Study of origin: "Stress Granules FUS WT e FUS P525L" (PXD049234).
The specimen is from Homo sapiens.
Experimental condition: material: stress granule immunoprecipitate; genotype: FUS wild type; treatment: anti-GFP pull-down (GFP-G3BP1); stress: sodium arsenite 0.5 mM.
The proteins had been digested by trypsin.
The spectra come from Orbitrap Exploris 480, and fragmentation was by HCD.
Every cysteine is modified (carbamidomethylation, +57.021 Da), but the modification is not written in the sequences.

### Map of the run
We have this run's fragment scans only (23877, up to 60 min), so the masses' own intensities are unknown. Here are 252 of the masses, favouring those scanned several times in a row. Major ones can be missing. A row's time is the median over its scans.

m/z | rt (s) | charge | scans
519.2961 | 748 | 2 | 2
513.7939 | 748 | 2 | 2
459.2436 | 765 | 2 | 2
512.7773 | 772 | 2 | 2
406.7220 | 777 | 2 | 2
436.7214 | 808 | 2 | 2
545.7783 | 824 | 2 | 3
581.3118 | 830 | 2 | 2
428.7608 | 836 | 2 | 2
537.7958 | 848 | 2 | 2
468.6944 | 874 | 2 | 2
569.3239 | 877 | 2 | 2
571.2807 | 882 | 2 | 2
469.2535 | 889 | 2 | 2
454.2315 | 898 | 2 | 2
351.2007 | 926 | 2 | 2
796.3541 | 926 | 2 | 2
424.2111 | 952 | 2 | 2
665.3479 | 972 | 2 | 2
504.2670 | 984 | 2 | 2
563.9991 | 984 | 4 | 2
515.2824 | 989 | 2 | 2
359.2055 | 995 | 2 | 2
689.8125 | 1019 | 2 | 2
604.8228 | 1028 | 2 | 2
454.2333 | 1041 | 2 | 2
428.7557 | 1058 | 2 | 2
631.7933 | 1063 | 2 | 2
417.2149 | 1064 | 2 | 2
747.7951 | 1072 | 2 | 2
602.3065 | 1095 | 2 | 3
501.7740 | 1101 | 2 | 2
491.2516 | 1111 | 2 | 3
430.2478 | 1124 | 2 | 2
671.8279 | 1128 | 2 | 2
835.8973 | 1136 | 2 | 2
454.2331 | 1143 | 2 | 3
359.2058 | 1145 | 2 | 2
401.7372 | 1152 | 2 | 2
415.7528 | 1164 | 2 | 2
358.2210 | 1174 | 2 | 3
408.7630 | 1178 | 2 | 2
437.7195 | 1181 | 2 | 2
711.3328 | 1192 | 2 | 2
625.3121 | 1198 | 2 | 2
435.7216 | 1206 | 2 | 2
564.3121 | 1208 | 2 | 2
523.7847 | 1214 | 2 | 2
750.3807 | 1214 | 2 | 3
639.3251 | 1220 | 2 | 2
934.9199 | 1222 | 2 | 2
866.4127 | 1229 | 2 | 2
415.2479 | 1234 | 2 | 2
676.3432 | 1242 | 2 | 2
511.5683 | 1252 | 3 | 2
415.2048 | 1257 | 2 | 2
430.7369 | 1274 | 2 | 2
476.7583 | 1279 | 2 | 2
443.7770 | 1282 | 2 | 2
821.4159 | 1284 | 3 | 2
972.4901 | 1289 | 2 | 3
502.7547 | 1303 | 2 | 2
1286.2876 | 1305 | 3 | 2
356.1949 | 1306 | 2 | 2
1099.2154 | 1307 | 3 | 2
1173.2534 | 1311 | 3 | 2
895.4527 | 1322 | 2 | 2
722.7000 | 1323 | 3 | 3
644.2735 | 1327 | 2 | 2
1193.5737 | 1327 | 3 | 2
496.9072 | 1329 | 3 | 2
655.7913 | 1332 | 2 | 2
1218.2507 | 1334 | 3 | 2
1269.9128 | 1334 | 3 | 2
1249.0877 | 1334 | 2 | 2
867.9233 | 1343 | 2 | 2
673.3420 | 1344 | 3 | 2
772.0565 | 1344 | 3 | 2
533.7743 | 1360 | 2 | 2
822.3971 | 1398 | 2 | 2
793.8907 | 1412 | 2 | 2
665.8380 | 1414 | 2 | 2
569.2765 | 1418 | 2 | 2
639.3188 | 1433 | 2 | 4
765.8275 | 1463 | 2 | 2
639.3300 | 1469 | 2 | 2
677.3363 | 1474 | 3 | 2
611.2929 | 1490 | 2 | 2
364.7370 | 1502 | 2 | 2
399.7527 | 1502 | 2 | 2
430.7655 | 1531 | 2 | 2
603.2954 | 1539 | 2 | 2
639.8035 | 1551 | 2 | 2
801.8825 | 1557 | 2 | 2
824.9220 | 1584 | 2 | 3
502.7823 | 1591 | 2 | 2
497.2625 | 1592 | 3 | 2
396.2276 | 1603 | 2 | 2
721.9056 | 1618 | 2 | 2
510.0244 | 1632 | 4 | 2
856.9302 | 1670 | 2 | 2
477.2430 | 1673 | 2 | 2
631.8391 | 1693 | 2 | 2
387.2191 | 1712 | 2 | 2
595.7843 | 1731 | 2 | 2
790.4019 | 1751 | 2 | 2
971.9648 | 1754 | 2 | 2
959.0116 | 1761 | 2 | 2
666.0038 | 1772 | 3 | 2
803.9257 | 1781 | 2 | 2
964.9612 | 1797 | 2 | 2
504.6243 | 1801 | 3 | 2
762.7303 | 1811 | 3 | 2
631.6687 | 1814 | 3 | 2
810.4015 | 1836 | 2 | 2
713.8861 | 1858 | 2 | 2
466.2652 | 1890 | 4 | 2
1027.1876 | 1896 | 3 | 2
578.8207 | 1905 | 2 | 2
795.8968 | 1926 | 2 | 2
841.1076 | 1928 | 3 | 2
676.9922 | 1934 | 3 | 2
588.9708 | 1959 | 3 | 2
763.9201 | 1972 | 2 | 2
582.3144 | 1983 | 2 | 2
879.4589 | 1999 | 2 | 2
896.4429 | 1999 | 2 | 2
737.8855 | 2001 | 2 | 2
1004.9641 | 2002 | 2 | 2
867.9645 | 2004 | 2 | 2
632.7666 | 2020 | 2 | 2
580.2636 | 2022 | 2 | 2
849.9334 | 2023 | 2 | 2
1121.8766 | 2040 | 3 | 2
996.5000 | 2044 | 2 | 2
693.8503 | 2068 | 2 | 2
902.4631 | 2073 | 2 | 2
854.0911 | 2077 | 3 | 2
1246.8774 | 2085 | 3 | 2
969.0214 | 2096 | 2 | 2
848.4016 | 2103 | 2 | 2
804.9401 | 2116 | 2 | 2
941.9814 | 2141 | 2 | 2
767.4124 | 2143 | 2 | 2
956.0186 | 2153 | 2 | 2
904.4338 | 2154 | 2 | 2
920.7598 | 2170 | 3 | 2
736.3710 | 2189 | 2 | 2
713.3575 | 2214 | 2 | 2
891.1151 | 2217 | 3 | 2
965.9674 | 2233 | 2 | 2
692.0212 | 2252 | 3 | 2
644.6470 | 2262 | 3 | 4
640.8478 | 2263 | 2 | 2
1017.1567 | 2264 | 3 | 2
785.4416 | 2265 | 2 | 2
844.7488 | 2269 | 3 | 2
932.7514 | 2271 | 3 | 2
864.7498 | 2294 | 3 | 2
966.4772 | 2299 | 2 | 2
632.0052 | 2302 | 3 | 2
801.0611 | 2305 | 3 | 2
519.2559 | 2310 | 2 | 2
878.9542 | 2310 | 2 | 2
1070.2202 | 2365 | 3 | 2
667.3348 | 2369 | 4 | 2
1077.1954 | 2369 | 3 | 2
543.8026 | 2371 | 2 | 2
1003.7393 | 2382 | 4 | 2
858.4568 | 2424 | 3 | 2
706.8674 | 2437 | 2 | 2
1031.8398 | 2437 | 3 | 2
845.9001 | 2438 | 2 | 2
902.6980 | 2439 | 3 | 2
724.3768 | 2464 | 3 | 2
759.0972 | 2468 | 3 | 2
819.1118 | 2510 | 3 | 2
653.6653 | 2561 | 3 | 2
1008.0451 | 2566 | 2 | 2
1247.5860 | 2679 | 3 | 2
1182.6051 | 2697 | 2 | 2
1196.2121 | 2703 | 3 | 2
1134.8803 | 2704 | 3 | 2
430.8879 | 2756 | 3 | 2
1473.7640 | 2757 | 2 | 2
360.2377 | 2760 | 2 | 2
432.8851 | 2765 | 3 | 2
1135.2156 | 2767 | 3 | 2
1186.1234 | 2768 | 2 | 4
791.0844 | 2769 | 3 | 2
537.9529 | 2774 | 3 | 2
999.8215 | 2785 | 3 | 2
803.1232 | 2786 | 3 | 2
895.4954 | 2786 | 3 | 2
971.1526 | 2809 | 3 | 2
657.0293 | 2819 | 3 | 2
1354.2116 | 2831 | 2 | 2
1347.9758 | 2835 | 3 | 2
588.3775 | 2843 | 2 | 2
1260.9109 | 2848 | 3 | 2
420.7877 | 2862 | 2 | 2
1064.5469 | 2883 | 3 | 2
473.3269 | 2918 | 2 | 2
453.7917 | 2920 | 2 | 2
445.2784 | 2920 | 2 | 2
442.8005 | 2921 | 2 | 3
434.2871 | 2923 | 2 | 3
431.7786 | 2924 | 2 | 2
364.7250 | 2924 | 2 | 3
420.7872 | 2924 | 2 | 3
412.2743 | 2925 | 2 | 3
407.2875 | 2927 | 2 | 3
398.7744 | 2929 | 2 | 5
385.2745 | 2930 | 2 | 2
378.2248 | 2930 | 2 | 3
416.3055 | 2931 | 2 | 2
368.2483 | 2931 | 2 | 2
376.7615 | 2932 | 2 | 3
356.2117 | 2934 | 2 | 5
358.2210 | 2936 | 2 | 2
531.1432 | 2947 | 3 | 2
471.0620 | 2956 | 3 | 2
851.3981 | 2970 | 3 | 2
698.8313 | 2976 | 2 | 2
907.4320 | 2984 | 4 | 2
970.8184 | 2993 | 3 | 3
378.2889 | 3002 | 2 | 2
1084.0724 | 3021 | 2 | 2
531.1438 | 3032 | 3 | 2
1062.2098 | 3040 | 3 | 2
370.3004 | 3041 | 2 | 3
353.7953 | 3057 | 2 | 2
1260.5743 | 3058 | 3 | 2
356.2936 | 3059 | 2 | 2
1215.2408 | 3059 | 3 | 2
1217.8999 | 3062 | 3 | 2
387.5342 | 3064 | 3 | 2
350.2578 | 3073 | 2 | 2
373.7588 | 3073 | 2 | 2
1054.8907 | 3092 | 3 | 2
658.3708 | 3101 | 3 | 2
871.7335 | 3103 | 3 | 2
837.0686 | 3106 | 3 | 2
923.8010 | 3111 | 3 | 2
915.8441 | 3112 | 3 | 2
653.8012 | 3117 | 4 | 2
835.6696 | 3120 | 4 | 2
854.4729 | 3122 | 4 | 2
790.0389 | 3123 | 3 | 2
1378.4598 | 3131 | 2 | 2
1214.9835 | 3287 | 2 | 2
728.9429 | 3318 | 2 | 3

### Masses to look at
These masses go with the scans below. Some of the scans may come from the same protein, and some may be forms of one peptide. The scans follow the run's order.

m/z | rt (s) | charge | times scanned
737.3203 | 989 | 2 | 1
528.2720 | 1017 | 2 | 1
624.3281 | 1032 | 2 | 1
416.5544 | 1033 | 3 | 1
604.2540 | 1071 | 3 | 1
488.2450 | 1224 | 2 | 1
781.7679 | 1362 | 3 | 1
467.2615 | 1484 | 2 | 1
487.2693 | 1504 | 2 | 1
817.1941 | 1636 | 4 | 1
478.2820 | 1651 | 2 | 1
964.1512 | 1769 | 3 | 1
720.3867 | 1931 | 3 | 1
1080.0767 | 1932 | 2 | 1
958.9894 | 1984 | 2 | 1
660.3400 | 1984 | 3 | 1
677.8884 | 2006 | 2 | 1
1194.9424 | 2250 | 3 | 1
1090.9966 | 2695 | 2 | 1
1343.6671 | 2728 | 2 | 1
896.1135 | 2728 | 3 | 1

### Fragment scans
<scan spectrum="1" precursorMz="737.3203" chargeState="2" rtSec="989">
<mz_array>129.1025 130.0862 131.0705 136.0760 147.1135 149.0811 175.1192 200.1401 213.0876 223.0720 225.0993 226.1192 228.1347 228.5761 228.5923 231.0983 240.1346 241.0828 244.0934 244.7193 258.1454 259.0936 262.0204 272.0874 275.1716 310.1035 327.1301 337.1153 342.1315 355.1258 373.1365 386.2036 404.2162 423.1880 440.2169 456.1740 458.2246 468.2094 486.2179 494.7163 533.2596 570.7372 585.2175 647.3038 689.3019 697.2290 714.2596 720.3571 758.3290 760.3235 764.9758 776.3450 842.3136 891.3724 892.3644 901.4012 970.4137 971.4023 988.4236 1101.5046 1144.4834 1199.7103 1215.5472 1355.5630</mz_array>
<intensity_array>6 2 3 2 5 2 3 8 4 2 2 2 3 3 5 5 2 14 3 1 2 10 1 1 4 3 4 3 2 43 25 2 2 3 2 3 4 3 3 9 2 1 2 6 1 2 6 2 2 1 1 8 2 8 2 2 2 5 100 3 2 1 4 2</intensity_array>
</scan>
Fragment ions: y1 147.1135 | y2 275.1716 | y3 404.2162 | y4 533.2596 | y5 647.3038 | y6 776.3450 | y7 891.3724 | y8 988.4236 | y8(2+) 494.7163 | y9 1101.5046 | y10 1215.5472 | b2 259.0936 | b3 373.1365 | b4 486.2179 | y1-18 129.1025 | y1-17 130.0862 | y2-17 258.1454 | y3-18 386.2036 | y6-18 758.3290 | y8-18 970.4137 | y8-17 971.4023 | b2-18 241.0828 | b3-18 355.1258 | b4-18 468.2094 | a2 231.0983 | a4 458.2246 | internal-NL-28 200.1401 | internal-PD 213.0876 | internal-NL 228.1347 | internal-EN 244.0934 | internal-PDE 342.1315 | internal-NLPD 440.2169 | internal-PDEN 456.1740 | internal-PDENE 585.2175 | internal-PDENEE 714.2596
Assignment: EENLPDENEEQK (confident)
From: Golgi integral membrane protein 4 (GOLIM4, O00461)

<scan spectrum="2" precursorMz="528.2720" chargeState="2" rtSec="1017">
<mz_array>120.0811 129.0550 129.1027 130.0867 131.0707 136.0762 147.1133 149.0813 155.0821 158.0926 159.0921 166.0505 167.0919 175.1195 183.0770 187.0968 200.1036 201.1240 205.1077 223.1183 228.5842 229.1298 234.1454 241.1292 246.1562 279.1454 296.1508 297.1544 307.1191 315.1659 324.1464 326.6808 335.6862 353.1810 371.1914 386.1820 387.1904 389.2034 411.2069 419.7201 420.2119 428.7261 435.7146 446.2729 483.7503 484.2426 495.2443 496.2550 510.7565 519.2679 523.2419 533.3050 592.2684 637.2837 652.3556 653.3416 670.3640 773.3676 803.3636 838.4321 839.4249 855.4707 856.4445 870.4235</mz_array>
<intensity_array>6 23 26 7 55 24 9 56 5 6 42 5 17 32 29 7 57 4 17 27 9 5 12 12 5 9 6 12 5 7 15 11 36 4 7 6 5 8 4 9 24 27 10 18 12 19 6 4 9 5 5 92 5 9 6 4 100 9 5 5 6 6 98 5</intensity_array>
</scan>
Fragment ions: y1 175.1195 | y2 246.1562 | y4 446.2729 | y5 533.3050 | y6 670.3640 | y6(2+) 335.6862 | y7 856.4445 | y7(2+) 428.7261 | b2 200.1036 | b3 386.1820 | b4 523.2419 | y1-17 158.0926 | y2-17 229.1298 | y6-18 652.3556 | y6-17 653.3416 | y6-18(2+) 326.6808 | y7-18 838.4321 | y7-17 839.4249 | y7-18(2+) 419.7201 | y7-17(2+) 420.2119 | y8-18(2+) 483.7503 | y8-17(2+) 484.2426 | b2-17 183.0770 | b5-18 592.2684 | a4 495.2443 | prec-18(2+) 519.2679 | internal-SL 201.1240 | internal-WH-28 296.1508 | internal-WH 324.1464 | Imm-W 159.0921
Assignment: AQWHSSLAR (confident)
From: Fatty acid synthase (FASN, P49327)

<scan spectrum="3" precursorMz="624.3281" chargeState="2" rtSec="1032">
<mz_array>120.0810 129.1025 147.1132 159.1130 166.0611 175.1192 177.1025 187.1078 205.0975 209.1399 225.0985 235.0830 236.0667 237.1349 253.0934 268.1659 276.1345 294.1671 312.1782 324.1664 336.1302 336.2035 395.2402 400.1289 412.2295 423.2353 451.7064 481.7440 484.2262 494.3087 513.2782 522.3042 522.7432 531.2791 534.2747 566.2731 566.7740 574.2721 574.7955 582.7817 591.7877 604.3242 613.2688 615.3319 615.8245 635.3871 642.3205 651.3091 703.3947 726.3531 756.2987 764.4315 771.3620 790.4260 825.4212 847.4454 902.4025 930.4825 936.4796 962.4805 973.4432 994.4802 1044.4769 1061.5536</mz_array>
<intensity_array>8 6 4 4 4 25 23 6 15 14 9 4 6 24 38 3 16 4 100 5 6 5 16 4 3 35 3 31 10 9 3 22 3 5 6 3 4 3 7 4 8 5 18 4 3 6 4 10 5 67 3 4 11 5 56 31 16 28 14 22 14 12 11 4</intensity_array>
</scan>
Fragment ions: y1 175.1192 | y2 312.1782 | y4 484.2262 | y5 613.2688 | y6 726.3531 | y7 825.4212 | y8 962.4805 | y8(2+) 481.7440 | y9 1061.5536 | y9(2+) 531.2791 | y10(2+) 574.7955 | b2 187.1078 | b4 423.2353 | b5 522.3042 | b6 635.3871 | b7 764.4315 | b9 936.4796 | y2-18 294.1671 | b3-18 268.1659 | a2 159.1130 | a4 395.2402 | a5 494.3087 | internal-VH-28 209.1399 | internal-DH-28 225.0985 | internal-VH 237.1349 | internal-DH 253.0934 | internal-SVH 324.1664 | internal-VHV 336.2035
Assignment: VSVHVIEGDHR (confident)
From: Fatty acid synthase (FASN, P49327)

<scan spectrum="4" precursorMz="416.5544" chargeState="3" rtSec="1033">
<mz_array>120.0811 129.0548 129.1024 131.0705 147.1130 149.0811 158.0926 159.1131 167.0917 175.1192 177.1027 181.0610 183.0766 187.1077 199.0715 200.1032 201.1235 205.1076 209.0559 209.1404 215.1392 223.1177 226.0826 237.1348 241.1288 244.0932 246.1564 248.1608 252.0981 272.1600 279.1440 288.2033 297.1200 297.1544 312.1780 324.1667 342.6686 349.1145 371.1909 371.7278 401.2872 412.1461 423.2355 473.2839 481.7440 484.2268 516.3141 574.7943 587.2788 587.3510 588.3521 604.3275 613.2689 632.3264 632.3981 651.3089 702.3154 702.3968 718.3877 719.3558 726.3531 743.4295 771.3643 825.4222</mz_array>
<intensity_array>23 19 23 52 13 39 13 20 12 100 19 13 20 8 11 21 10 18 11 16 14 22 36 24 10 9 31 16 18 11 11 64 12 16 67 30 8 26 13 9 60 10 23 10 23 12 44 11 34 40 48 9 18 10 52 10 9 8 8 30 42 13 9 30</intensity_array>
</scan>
The same neutral mass as scan 3, in a different charge state and at about the same time. The peaks in common include that scan's y1, y2, y4, y5, y6, y7, y8(2+) and y10(2+).
Fragment ions: y1 175.1192 | y2 312.1780 | y4 484.2268 | y5 613.2689 | y6 726.3531 | y7 825.4222 | y8(2+) 481.7440 | y10(2+) 574.7943 | b2 187.1077 | b4 423.2355 | y1-17 158.0926 | a2 159.1131 | internal-SVH 324.1667
Assignment: VSVHVIEGDHR (confident)
From: Fatty acid synthase (FASN, P49327)

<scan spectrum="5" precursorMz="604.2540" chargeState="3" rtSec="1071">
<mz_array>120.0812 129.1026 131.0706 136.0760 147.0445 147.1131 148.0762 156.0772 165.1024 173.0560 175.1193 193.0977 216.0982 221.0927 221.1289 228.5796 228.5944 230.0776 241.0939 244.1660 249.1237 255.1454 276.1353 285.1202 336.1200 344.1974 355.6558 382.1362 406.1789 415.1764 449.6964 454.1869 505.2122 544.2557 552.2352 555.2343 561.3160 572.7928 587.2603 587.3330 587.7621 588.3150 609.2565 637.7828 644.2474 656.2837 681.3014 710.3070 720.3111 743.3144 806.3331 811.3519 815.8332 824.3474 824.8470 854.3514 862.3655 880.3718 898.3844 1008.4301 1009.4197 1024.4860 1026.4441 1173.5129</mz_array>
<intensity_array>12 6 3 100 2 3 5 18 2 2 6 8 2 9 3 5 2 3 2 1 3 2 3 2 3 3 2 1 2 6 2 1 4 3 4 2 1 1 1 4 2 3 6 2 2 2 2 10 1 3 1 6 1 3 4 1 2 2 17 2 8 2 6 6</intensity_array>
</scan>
Fragment ions: no ion series assigned
Assignment: unassigned

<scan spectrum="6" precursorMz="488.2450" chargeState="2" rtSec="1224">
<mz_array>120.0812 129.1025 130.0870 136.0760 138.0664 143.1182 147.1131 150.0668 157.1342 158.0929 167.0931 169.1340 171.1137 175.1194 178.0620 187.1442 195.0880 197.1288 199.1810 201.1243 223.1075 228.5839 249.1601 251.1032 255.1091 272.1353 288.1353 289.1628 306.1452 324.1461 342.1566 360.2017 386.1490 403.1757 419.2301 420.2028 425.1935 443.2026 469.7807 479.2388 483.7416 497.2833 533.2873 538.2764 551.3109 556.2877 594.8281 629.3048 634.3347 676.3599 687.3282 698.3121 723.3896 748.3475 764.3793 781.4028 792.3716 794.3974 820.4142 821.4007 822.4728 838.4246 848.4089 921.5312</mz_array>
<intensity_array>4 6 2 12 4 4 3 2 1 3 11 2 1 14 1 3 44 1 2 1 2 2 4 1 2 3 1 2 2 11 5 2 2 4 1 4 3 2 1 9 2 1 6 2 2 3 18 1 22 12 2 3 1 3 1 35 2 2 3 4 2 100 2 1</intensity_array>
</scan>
Fragment ions: y1 175.1194 | y2 289.1628 | y3 420.2028 | y4 533.2873 | y5 634.3347 | y6 781.4028 | y7 838.4246 | b2 195.0880 | b3 342.1566 | b4 443.2026 | b5 556.2877 | b6 687.3282 | y1-17 158.0929 | y2-17 272.1353 | y3-17 403.1757 | y6-17 764.3793 | y7-18 820.4142 | y7-17 821.4007 | b3-18 324.1461 | b4-18 425.1935 | b5-18 538.2764 | a2 167.0931 | prec-18(2+) 479.2388 | internal-GFT-18 288.1353 | internal-GFT 306.1452 | internal-GFTI 419.2301 | Imm-F 120.0812
Assignment: HGFTIMNR (confident)
From: mRNA-decapping enzyme 1B (DCP1B, Q8IZD4)

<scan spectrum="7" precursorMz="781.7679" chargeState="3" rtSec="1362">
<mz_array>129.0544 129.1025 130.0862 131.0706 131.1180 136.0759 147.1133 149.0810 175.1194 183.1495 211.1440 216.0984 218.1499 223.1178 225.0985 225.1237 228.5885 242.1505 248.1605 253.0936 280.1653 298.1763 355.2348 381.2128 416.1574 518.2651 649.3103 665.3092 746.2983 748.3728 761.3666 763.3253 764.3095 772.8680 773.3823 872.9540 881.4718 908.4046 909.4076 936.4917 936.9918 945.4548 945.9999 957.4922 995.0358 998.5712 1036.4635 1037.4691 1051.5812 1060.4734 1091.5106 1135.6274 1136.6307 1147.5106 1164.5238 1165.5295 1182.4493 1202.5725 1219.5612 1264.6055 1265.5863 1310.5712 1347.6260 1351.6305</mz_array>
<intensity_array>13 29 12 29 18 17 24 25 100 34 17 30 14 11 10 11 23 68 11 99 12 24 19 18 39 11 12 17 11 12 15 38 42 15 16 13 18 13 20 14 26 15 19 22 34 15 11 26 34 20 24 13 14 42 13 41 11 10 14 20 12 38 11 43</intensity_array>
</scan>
Fragment ions: y1 147.1133 | y2 218.1499 | y10 998.5712 | y11 1135.6274 | y16(2+) 881.4718 | y18(2+) 995.0358 | y19(2+) 1051.5812 | b2 242.1505 | b3 355.2348 | y1-18 129.1025 | y1-17 130.0862 | y16-17(2+) 872.9540 | y17-18(2+) 936.4917 | y17-17(2+) 936.9918 | b2-17 225.1237 | y11 isotope 1136.6307
Assignment: LQIVQQEQQLHASNRPALAAK (fairly confident)
From: mRNA-decapping enzyme 1B (DCP1B, Q8IZD4)

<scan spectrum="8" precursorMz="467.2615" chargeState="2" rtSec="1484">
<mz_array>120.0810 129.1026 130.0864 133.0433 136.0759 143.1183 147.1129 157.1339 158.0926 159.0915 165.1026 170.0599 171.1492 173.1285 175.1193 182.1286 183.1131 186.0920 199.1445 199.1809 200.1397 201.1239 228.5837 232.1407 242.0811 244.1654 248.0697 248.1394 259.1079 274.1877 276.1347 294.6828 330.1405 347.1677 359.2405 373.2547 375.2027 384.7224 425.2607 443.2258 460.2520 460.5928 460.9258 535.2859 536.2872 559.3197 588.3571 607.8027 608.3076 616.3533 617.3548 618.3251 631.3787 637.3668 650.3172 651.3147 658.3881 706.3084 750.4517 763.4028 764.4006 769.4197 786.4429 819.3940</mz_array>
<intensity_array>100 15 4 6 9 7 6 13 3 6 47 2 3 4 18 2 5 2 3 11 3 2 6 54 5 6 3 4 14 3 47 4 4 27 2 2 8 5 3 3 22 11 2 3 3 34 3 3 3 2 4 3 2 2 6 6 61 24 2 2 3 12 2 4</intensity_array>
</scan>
Fragment ions: y1 175.1193 | y3 359.2405 | y6 658.3881 | b2 276.1347 | b4 460.2520 | y1-17 158.0926 | b2-17 259.1079 | b4-17 443.2258 | a2 248.1394
Assignment: M[Oxidation]KALDAIR (fairly confident)
From: Protein C1orf43 (C1orf43, Q9BWL3)

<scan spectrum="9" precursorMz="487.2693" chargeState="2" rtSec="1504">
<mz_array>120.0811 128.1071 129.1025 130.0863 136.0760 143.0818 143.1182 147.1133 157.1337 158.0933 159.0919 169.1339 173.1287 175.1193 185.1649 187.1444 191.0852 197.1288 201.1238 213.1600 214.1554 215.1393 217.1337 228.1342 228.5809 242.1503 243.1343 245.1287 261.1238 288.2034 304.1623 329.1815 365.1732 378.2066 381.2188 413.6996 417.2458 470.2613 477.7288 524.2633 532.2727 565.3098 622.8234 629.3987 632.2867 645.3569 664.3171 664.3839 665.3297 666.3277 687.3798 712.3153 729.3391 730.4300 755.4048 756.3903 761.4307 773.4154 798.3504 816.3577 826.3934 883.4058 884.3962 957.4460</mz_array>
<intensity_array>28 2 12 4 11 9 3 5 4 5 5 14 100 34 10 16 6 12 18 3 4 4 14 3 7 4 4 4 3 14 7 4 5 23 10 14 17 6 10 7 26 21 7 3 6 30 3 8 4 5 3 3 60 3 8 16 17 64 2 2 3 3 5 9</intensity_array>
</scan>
Fragment ions: y1 175.1193 | y2 304.1623 | y3 417.2458 | y4 532.2727 | y5 645.3569 | y6 773.4154 | b2 201.1238 | b3 329.1815 | y1-17 158.0933 | y6-18 755.4048 | y6-17 756.3903 | y6-18(2+) 378.2066 | a2 173.1287 | internal-IQ-28 214.1554 | internal-LE-28 215.1393 | internal-IQ 242.1503 | internal-LE 243.1343 | internal-IQLD 470.2613
Assignment: SIQLDLER (confident)
From: Inhibitor of nuclear factor kappa-B kinase subunit alpha (CHUK, O15111)

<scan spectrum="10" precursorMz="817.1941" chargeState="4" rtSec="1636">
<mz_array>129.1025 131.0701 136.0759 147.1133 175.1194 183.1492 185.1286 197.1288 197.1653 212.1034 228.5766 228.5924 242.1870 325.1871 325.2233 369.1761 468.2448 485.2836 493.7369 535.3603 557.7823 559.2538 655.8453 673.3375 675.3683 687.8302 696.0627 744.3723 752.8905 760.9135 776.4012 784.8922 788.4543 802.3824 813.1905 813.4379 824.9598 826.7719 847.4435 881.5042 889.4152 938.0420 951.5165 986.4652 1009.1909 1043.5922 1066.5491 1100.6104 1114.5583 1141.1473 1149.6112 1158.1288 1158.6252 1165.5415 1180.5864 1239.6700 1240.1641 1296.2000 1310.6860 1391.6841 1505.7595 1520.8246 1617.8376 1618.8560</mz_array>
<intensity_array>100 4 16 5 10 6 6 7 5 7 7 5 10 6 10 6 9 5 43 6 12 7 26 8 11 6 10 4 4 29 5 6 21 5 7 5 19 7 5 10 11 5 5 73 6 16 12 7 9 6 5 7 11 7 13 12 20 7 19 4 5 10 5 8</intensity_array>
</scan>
Fragment ions: y1 175.1194 | y5 673.3375 | y6 802.3824 | y7 889.4152 | y8 986.4652 | y8(2+) 493.7369 | y9 1114.5583 | y9(2+) 557.7823 | y11 1310.6860 | y11(2+) 655.8453 | y13 1520.8246 | y13(2+) 760.9135 | y14(2+) 824.9598 | y15(2+) 881.5042 | y16(2+) 938.0420 | y18(2+) 1043.5922 | y18(3+) 696.0627 | y19(2+) 1100.6104 | y20(2+) 1158.1288 | y21(2+) 1239.6700 | y21(3+) 826.7719 | y22(2+) 1296.2000 | b2 242.1870 | b7 675.3683 | b8 788.4543 | b9 951.5165 | b10 1066.5491 | b11 1180.5864 | b13 1391.6841 | b14(2+) 752.8905 | b15 1617.8376 | y20-17(2+) 1149.6112 | b3-18 325.2233 | b13-17(2+) 687.8302 | b14-17(2+) 744.3723 | internal-AI 185.1286 | internal-PV 197.1288 | internal-NP 212.1034 | internal-PNL 325.1871 | internal-PIPVK 535.3603 | Imm-Y 136.0759 | y20(2+) isotope 1158.6252 | y21(2+) isotope 1240.1641
Assignment: KITSSSAIYDNPNLIKPIPVKPSENQQQR (confident)
From: mRNA-decapping enzyme 1B (DCP1B, Q8IZD4)

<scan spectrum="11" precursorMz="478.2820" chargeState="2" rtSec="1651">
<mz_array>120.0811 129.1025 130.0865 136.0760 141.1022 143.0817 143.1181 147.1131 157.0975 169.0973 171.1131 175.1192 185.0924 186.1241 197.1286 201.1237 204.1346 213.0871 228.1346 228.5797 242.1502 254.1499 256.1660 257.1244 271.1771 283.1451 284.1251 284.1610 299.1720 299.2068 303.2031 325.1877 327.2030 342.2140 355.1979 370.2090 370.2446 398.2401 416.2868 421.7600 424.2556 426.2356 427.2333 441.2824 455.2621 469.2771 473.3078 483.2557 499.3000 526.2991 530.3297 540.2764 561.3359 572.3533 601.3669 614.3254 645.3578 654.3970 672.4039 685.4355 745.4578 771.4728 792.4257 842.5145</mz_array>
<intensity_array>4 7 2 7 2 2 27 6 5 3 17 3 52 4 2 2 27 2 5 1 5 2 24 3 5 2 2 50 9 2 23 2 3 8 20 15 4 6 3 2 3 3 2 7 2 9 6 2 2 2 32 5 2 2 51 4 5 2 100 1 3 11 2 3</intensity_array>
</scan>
Fragment ions: y1 147.1131 | y2 204.1346 | y3 303.2031 | y4 416.2868 | y5 473.3078 | y6 530.3297 | y7 601.3669 | y8 672.4039 | y9 771.4728 | y10 842.5145 | y10(2+) 421.7600 | b2 185.0924 | b3 284.1610 | b4 355.1979 | b5 426.2356 | b6 483.2557 | b7 540.2764 | y1-18 129.1025 | y1-17 130.0865 | y2-18 186.1241 | a2 157.0975 | a3 256.1660 | a4 327.2030 | a5 398.2401 | a6 455.2621 | prec-18(2+) 469.2771 | internal-AA 143.0817 | internal-AV-28 143.1181 | internal-AV 171.1131 | internal-GGL 228.1346 | internal-AVA 242.1502 | internal-AAGG 257.1244 | internal-VAAG 299.1720
Assignment: [Acetyl]-AAVAAGGLVGK (confident)
From: mRNA-decapping enzyme 1B (DCP1B, Q8IZD4)

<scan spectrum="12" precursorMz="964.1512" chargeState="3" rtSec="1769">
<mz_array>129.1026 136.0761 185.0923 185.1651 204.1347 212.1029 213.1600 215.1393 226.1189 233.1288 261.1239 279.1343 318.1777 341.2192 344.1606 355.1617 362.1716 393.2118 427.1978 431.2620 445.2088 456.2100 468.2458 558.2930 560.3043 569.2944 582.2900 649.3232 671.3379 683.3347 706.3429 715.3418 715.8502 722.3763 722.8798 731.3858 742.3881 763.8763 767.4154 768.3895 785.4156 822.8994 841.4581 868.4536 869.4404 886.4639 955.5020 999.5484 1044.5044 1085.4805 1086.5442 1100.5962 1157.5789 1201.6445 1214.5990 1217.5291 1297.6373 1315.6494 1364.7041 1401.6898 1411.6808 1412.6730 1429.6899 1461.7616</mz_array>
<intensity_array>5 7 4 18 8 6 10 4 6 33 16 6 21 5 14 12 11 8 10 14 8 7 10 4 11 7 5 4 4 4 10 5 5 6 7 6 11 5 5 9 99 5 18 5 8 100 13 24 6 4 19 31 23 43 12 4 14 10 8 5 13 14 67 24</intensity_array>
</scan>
Fragment ions: y2 204.1347 | y3 318.1777 | y4 431.2620 | y5 560.3043 | y7 785.4156 | y7(2+) 393.2118 | y8 886.4639 | y9 999.5484 | y10 1100.5962 | y11 1201.6445 | y12 1364.7041 | y13 1461.7616 | y13(2+) 731.3858 | b2 213.1600 | b3 341.2192 | b6 742.3881 | b7 841.4581 | b8 955.5020 | b9 1086.5442 | b10 1157.5789 | b11 1214.5990 | b12 1315.6494 | b13 1429.6899 | b14(2+) 763.8763 | y1-18 129.1026 | y6-17 671.3379 | y7-17 768.3895 | y8-18 868.4536 | y8-17 869.4404 | y13-18(2+) 722.3763 | b12-18 1297.6373 | b12-18(2+) 649.3232 | b13-18 1411.6808 | b13-17 1412.6730 | b13-18(2+) 706.3429 | a2 185.1651 | a13 1401.6898 | internal-NP 212.1029 | internal-TI 215.1393 | internal-PQ 226.1189 | internal-PY-28 233.1288 | internal-PY 261.1239 | internal-PYT-18 344.1606 | internal-PQE 355.1617 | internal-PYT 362.1716 | internal-TPQE 456.2100 | internal-PQEI 468.2458 | internal-PQEIN 582.2900 | Imm-Y 136.0761 | y13-18(2+) isotope 722.8798
Assignment: IVQTYHVNMAGTNPYTTITPQEINGK (confident)
From: Alpha-actinin-1 (ACTN1, P12814)

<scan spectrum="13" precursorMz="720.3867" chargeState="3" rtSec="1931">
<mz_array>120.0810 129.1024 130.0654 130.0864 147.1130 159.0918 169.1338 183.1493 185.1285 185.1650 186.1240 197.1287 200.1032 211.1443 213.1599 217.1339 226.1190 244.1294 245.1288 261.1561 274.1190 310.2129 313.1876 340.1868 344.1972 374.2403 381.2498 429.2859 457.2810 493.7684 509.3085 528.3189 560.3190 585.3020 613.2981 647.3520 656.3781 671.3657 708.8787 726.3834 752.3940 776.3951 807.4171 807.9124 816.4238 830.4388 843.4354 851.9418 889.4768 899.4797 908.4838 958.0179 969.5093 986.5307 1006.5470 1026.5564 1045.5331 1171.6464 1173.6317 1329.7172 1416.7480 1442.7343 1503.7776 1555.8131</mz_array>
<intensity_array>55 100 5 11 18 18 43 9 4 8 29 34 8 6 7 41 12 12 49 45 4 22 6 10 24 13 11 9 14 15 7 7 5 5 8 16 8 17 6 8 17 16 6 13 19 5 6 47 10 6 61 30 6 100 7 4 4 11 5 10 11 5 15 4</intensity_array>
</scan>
Fragment ions: y1 147.1130 | y2 261.1561 | y3 374.2403 | y4 560.3190 | y5 647.3520 | y6 776.3951 | y7 889.4768 | y8 986.5307 | y8(2+) 493.7684 | y10 1171.6464 | y12 1329.7172 | y13 1416.7480 | y13(2+) 708.8787 | y14 1503.7776 | y14(2+) 752.3940 | y15(2+) 816.4238 | y16(2+) 851.9418 | y17(2+) 908.4838 | y18(2+) 958.0179 | y19(2+) 1006.5470 | y19(3+) 671.3657 | b2 245.1288 | b3 344.1972 | b4 457.2810 | b5 528.3189 | b6 656.3781 | b8 830.4388 | b11 1045.5331 | b12 1173.6317 | y1-18 129.1024 | y1-17 130.0864 | y2-17 244.1294 | y8-17 969.5093 | y15-18(2+) 807.4171 | y15-17(2+) 807.9124 | y16-17(2+) 843.4354 | y17-18(2+) 899.4797 | b7-17 726.3834 | a2 217.1339 | a4 429.2859 | internal-PV-28 169.1338 | internal-PL-28 183.1493 | internal-LA 185.1285 | internal-VL-28 185.1650 | internal-GK 186.1240 | internal-PV 197.1287 | internal-AQ 200.1032 | internal-PL 211.1443 | internal-VL 213.1599 | internal-SW 274.1190 | internal-PVL 310.2129 | internal-LAQ 313.1876 | internal-PLE 340.1868 | internal-PVLA 381.2498 | internal-PVLAQ 509.3085 | internal-PLESW 613.2981 | Imm-F 120.0810 | Imm-W 159.0918
Assignment: FPVLAQSSGTGKPLESWINK (confident)
From: mRNA-decapping enzyme 1B (DCP1B, Q8IZD4)

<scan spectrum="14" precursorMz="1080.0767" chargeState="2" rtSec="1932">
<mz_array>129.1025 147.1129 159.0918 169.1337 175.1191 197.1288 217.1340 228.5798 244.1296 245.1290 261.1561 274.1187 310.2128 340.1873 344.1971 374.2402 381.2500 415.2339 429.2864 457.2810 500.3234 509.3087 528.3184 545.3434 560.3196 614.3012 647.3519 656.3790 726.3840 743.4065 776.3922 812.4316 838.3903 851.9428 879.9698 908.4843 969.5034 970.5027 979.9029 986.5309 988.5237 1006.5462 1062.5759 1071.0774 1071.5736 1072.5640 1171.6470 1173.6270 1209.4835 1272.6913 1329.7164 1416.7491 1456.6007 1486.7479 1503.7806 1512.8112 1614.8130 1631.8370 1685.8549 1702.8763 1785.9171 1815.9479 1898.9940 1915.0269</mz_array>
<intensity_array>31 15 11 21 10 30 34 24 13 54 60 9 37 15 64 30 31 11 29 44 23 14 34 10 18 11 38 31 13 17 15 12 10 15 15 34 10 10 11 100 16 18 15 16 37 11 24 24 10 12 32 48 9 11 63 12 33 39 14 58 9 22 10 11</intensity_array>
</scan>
The same neutral mass as scan 13, in a different charge state and at about the same time. The peaks in common include that scan's y8, y10, y12, y13, y14, y16(2+), y17(2+) and y19(2+).
Fragment ions: y1 147.1129 | y2 261.1561 | y3 374.2402 | y4 560.3196 | y5 647.3519 | y6 776.3922 | y8 986.5309 | y10 1171.6470 | y11 1272.6913 | y12 1329.7164 | y13 1416.7491 | y14 1503.7806 | y15 1631.8370 | y16 1702.8763 | y16(2+) 851.9428 | y17 1815.9479 | y17(2+) 908.4843 | y18 1915.0269 | y19(2+) 1006.5462 | b2 245.1290 | b3 344.1971 | b4 457.2810 | b5 528.3184 | b6 656.3790 | b7 743.4065 | b12 1173.6270 | b15 1512.8112 | b17 1785.9171 | b18 1898.9940 | y1-18 129.1025 | y2-17 244.1296 | y8-17 969.5034 | y14-17 1486.7479 | y15-17 1614.8130 | y16-17 1685.8549 | b7-17 726.3840 | b8-18 812.4316 | b10-18 970.5027 | a2 217.1340 | a4 429.2864 | a5 500.3234 | prec-18(2+) 1071.0774 | prec-17(2+) 1071.5736 | internal-PV-28 169.1337 | internal-PV 197.1288 | internal-SW 274.1187 | internal-PVL 310.2128 | internal-PLE 340.1873 | internal-PVLA 381.2500 | internal-PVLAQ 509.3087 | Imm-W 159.0918
Assignment: FPVLAQSSGTGKPLESWINK (confident)
From: mRNA-decapping enzyme 1B (DCP1B, Q8IZD4)

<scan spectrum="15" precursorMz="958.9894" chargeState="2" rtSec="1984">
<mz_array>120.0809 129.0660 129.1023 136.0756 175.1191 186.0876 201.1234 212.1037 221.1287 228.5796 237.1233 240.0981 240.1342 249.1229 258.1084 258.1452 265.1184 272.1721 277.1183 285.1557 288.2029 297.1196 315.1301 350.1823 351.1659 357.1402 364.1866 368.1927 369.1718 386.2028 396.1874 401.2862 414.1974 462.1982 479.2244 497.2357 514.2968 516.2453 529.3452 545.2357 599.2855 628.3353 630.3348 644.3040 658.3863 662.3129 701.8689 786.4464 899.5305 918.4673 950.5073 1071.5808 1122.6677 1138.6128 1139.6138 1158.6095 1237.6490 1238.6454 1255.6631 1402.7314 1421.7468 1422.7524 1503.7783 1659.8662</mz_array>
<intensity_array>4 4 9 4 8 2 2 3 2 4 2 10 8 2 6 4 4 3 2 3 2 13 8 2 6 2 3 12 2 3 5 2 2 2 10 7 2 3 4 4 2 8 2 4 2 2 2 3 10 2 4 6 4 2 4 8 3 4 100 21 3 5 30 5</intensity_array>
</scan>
Fragment ions: y1 175.1191 | y2 288.2029 | y3 401.2862 | y4 529.3452 | y5 658.3863 | y6 786.4464 | y7 899.5305 | y9 1071.5808 | y10 1158.6095 | y11 1255.6631 | y11(2+) 628.3353 | y12 1402.7314 | y12(2+) 701.8689 | y13 1503.7783 | y15 1659.8662 | b2 258.1084 | b3 315.1301 | b4 414.1974 | b6 662.3129 | y11-18 1237.6490 | y11-17 1238.6454 | b2-18 240.0981 | b3-18 297.1196 | b4-18 396.1874 | b5-18 497.2357 | b6-18 644.3040 | a4 386.2028 | internal-QG 186.0876 | internal-VT 201.1234 | internal-TF-28 221.1287 | internal-GVT-18 240.1342 | internal-TF 249.1229 | internal-GVT 258.1452 | internal-QGV 285.1557 | internal-PSGD 357.1402 | Imm-F 120.0809
Assignment: EQGVTFPSGDIQEQLIR (confident)
From: Fatty acid synthase (FASN, P49327)

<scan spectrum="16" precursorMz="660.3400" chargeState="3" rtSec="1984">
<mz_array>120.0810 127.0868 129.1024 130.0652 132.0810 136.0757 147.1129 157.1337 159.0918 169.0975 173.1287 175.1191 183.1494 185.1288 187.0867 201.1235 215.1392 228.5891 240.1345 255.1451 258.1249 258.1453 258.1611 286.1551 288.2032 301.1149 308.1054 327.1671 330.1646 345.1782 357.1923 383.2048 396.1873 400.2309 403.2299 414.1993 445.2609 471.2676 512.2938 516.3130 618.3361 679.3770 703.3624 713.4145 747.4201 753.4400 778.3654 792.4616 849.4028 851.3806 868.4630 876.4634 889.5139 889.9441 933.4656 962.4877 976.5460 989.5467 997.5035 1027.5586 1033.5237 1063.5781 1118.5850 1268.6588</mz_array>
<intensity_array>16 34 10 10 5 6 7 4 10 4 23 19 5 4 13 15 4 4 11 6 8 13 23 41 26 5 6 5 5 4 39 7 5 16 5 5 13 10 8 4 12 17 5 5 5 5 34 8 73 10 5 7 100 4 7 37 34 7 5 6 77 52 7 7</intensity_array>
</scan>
Fragment ions: y1 175.1191 | y2 288.2032 | y4 512.2938 | y6 753.4400 | y7 868.4630 | y8 997.5035 | y11 1268.6588 | y12(2+) 703.3624 | y15(2+) 889.9441 | y16(2+) 933.4656 | b2 201.1235 | a2 173.1287
Assignment: ISIEMHGTLEDQLSHLR (fairly confident)
From: Alpha-actinin-1 (ACTN1, P12814)
Probable co-eluting peptide: VWAIACFAPQR, charge 2, m/z 659.84; its peaks: b2 286.1551 | b3 357.1923 | y3 400.2309 | y4 471.2676 | y5 618.3361 | y6 778.3654 | y7 849.4028 | y8 962.4877 | y9 1033.5237

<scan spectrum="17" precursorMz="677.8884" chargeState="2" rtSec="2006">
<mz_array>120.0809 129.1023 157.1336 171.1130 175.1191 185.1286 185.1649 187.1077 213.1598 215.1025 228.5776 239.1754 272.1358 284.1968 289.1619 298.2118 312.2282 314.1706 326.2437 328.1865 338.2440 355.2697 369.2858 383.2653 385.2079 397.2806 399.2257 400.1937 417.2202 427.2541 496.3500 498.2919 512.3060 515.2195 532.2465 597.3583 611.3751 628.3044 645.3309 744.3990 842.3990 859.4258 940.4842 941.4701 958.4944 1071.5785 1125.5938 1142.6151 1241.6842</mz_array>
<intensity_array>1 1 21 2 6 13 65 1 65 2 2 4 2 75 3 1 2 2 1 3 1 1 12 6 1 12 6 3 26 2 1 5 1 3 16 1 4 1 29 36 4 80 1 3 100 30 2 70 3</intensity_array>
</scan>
Fragment ions: y1 175.1191 | y2 289.1619 | y3 417.2202 | y4 532.2465 | y5 645.3309 | y6 744.3990 | y7 859.4258 | y8 958.4944 | y9 1071.5785 | y10 1142.6151 | y11 1241.6842 | b2 213.1598 | b3 284.1968 | b4 397.2806 | b5 496.3500 | b6 611.3751 | y2-17 272.1358 | y3-17 400.1937 | y4-17 515.2195 | y5-17 628.3044 | y7-17 842.3990 | y8-18 940.4842 | y8-17 941.4701 | y10-17 1125.5938 | a2 185.1649 | a4 369.2858 | internal-AI-28 157.1336 | internal-VA 171.1130 | internal-AI 185.1286 | internal-VD-28 187.1077 | internal-VD 215.1025 | internal-VDV 314.1706 | internal-IVD 328.1865 | internal-VAIV 383.2653 | internal-AIVD 399.2257 | internal-IVDV 427.2541
Assignment: LVAIVDVIDQNR (confident)
From: Large ribosomal subunit protein eL14 (RPL14, P50914)

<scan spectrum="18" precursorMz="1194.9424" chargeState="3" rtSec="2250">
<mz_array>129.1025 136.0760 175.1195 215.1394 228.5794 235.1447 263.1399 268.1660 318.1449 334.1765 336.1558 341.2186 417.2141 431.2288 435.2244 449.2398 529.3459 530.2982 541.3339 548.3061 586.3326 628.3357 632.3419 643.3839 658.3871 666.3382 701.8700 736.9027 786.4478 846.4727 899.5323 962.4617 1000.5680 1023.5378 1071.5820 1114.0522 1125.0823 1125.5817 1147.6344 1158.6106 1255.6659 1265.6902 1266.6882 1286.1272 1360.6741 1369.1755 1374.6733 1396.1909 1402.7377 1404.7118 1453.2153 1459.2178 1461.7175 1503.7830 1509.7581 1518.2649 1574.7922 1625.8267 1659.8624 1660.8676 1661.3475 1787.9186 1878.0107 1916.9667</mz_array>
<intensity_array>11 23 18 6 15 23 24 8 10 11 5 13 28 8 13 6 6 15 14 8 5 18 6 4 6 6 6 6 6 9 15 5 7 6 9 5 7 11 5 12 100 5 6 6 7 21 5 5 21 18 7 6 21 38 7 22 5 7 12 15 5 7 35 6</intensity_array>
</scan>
Compared with scan 15, this peptide measures about 1665.84 Da heavier. Recurring here: scan 15's y9, y10, y11, y11(2+), y12, y12(2+), y13 and y15.
Fragment ions: y1 175.1195 | y4 529.3459 | y5 658.3871 | y6 786.4478 | y7 899.5323 | y9 1071.5820 | y10 1158.6106 | y11 1255.6659 | y11(2+) 628.3357 | y12 1402.7377 | y12(2+) 701.8700 | y13 1503.7830 | y15 1659.8624 | y16 1787.9186 | y17 1916.9667 | y20(2+) 1125.0823 | y25(2+) 1369.1755 | y27(2+) 1461.7175 | y28(2+) 1518.2649 | y29(2+) 1574.7922 | b2 263.1399 | b3 334.1765 | b4 435.2244 | b5 548.3061 | b8 846.4727 | y25-17(2+) 1360.6741 | y26-17(2+) 1396.1909 | y27-17(2+) 1453.2153 | y28-17(2+) 1509.7581 | b4-18 417.2141 | b5-18 530.2982 | b6-18 643.3839 | a2 235.1447 | internal-TI 215.1394 | internal-YAT-18 318.1449 | internal-YAT 336.1558 | internal-ILN 341.2186 | internal-YATI 449.2398 | Imm-Y 136.0760 | y20(2+) isotope 1125.5817 | y15 isotope 1660.8676
Assignment: VYATILNAGTNTDGFKEQGVTFPSGDIQEQLIR (confident)
From: Fatty acid synthase (FASN, P49327)

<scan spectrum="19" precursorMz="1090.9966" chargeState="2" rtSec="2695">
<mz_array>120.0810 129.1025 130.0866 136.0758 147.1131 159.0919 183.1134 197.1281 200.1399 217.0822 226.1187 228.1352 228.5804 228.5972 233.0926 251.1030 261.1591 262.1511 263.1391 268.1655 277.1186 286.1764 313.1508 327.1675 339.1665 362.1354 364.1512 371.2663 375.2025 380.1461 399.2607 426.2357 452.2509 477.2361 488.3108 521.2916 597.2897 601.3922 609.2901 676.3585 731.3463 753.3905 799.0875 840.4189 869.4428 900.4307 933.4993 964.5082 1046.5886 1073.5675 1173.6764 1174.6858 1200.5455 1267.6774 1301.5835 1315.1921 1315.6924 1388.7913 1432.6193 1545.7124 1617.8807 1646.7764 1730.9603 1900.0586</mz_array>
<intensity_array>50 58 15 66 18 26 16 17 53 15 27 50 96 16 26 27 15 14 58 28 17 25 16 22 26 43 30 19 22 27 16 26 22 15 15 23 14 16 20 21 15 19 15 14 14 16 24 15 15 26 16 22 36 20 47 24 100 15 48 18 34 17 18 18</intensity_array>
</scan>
Fragment ions: y1 147.1131 | y5 609.2901 | y7 869.4428 | y10 1200.5455 | y11 1301.5835 | y12 1432.6193 | y13 1545.7124 | y14 1646.7764 | b2 228.1352 | b3 375.2025 | y1-18 129.1025 | y1-17 130.0866 | y4-17 477.2361 | b6-18 731.3463 | a2 200.1399 | Imm-F 120.0810
Assignment: NIFCTIMTSEDFLDAFEK (confident)
From: Nucleolar MIF4G domain-containing protein 1 (NOM1, Q5C9Z4)

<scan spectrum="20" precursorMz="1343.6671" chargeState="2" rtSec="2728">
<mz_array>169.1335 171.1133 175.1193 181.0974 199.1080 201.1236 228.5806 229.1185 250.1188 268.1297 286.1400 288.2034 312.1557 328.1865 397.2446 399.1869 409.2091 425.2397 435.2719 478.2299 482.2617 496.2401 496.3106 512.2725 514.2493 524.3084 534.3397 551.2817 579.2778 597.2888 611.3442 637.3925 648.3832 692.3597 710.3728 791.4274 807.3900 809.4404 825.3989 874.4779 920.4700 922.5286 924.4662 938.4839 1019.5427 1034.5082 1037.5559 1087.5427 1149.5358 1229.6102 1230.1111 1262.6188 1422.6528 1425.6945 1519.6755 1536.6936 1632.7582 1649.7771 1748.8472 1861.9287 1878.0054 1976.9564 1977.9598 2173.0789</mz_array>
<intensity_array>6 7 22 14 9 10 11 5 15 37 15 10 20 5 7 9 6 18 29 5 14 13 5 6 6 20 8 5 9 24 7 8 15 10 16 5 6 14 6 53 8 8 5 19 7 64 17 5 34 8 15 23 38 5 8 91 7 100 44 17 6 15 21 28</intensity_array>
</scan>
Fragment ions: y1 175.1193 | y2 288.2034 | y3 435.2719 | y4 534.3397 | y5 648.3832 | y7 874.4779 | y8 1034.5082 | y9 1149.5358 | y10 1262.6188 | y11 1422.6528 | y12 1536.6936 | y13 1649.7771 | y14 1748.8472 | y15 1861.9287 | y16 1976.9564 | y18 2173.0789 | y21(2+) 1229.6102 | b2 229.1185 | b5 514.2493 | b7 710.3728 | b8 825.3989 | b9 938.4839 | b10 1037.5559 | y12-17 1519.6755 | y13-17 1632.7582 | b4-18 409.2091 | b5-18 496.2401 | b7-18 692.3597 | b8-18 807.3900 | b9-18 920.4700 | b10-18 1019.5427 | a2 201.1236 | internal-PT-28 171.1133 | internal-PT-18 181.0974 | internal-PT 199.1080 | internal-PTS-18 268.1297 | internal-PTS 286.1400 | internal-PVD 312.1557 | internal-VDL 328.1865 | internal-SPVD 399.1869 | internal-PVDL 425.2397 | internal-PTSPV 482.2617 | internal-PVDLV 524.3084 | internal-PTSPVD 597.2888 | internal-PVDLVI 637.3925 | y21(2+) isotope 1230.1111 | y16 isotope 1977.9598
Assignment: DLPTSPVDLVINCLDCPENVFLR (confident)
From: Enhancer of mRNA-decapping protein 3 (EDC3, Q96F86)

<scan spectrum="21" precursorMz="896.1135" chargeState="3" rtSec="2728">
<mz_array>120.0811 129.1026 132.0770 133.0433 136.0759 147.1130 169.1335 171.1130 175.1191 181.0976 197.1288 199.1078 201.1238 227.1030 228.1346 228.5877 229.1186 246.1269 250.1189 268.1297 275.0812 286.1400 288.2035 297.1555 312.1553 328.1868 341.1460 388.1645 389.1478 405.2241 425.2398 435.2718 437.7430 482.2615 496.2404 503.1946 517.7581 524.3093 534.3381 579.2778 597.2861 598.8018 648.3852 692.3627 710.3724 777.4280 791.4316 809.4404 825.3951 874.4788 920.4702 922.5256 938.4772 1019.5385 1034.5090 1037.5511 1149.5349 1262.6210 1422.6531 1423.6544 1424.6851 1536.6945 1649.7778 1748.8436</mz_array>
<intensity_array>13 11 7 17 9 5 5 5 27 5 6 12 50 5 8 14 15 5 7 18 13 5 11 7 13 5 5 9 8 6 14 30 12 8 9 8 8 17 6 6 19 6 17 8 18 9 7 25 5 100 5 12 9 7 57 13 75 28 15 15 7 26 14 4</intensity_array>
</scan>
The same neutral mass as scan 20, in a different charge state and at about the same time. Recurring here: that scan's y7, y8, y9, y10, y11, y12, y13 and y14.
Fragment ions: y1 175.1191 | y2 288.2035 | y3 435.2718 | y4 534.3381 | y5 648.3852 | y6 777.4280 | y7 874.4788 | y7(2+) 437.7430 | y8 1034.5090 | y8(2+) 517.7581 | y9 1149.5349 | y10 1262.6210 | y11 1422.6531 | y12 1536.6945 | y13 1649.7778 | y14 1748.8436 | b2 229.1186 | b7 710.3724 | b8 825.3951 | b9 938.4772 | b10 1037.5511 | b5-18 496.2404 | b7-18 692.3627 | b9-18 920.4702 | b10-18 1019.5385 | a2 201.1238 | internal-PV-28 169.1335 | internal-PT-28 171.1130 | internal-PT-18 181.0976 | internal-PV 197.1288 | internal-PT 199.1078 | internal-PE 227.1030 | internal-IN 228.1346 | internal-PTS-18 268.1297 | internal-NC 275.0812 | internal-PTS 286.1400 | internal-PVD 312.1553 | internal-VDL 328.1868 | internal-PEN 341.1460 | internal-INC 388.1645 | internal-CLD 389.1478 | internal-PVDL 425.2398 | internal-PTSPV 482.2615 | internal-NCLD 503.1946 | internal-PVDLV 524.3093 | internal-PTSPVD 597.2861 | Imm-F 120.0811 | Imm-C(cam) 133.0433 | y11 isotope 1423.6544
Assignment: DLPTSPVDLVINCLDCPENVFLR (confident)
From: Enhancer of mRNA-decapping protein 3 (EDC3, Q96F86)

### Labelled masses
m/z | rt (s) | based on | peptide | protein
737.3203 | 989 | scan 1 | EENLPDENEEQK | GOLIM4
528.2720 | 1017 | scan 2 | AQWHSSLAR | FASN
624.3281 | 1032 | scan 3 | VSVHVIEGDHR | FASN
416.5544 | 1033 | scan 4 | VSVHVIEGDHR | FASN
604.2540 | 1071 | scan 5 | not assigned | -
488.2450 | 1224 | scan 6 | HGFTIMNR | DCP1B
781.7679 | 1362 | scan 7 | LQIVQQEQQLHASNRPALAAK | DCP1B
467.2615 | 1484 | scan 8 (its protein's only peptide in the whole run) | M[Oxidation]KALDAIR | C1orf43 (rests on one peptide)
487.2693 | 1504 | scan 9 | SIQLDLER | CHUK
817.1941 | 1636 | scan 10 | KITSSSAIYDNPNLIKPIPVKPSENQQQR | DCP1B
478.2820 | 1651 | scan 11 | [Acetyl]-AAVAAGGLVGK | DCP1B
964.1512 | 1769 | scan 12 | IVQTYHVNMAGTNPYTTITPQEINGK | ACTN1
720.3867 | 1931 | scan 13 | FPVLAQSSGTGKPLESWINK | DCP1B
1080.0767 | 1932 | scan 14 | FPVLAQSSGTGKPLESWINK | DCP1B
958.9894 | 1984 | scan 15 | EQGVTFPSGDIQEQLIR | FASN
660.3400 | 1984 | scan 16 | ISIEMHGTLEDQLSHLR | ACTN1
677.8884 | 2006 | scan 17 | LVAIVDVIDQNR | RPL14
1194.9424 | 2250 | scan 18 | VYATILNAGTNTDGFKEQGVTFPSGDIQEQLIR | FASN
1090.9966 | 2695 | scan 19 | NIFCTIMTSEDFLDAFEK | NOM1
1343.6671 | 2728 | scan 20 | DLPTSPVDLVINCLDCPENVFLR | EDC3
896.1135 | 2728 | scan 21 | DLPTSPVDLVINCLDCPENVFLR | EDC3

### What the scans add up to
- Scans 2, 3, 4, 15 and 18: 4 peptides of Fatty acid synthase (FASN, P49327). These scans cover residues 242-274, 720-728 and 2472-2482 of its 2511 residues.
- Scans 6, 7, 10, 11, 13 and 14: 5 peptides of mRNA-decapping enzyme 1B (DCP1B, Q8IZD4). These scans cover residues 2-12, 70-77, 183-211 and 456-496 of its 617 residues.
- Scans 12 and 16: 2 peptides of Alpha-actinin-1 (ACTN1, P12814). These scans cover residues 578-603 and 656-672 of its 892 residues.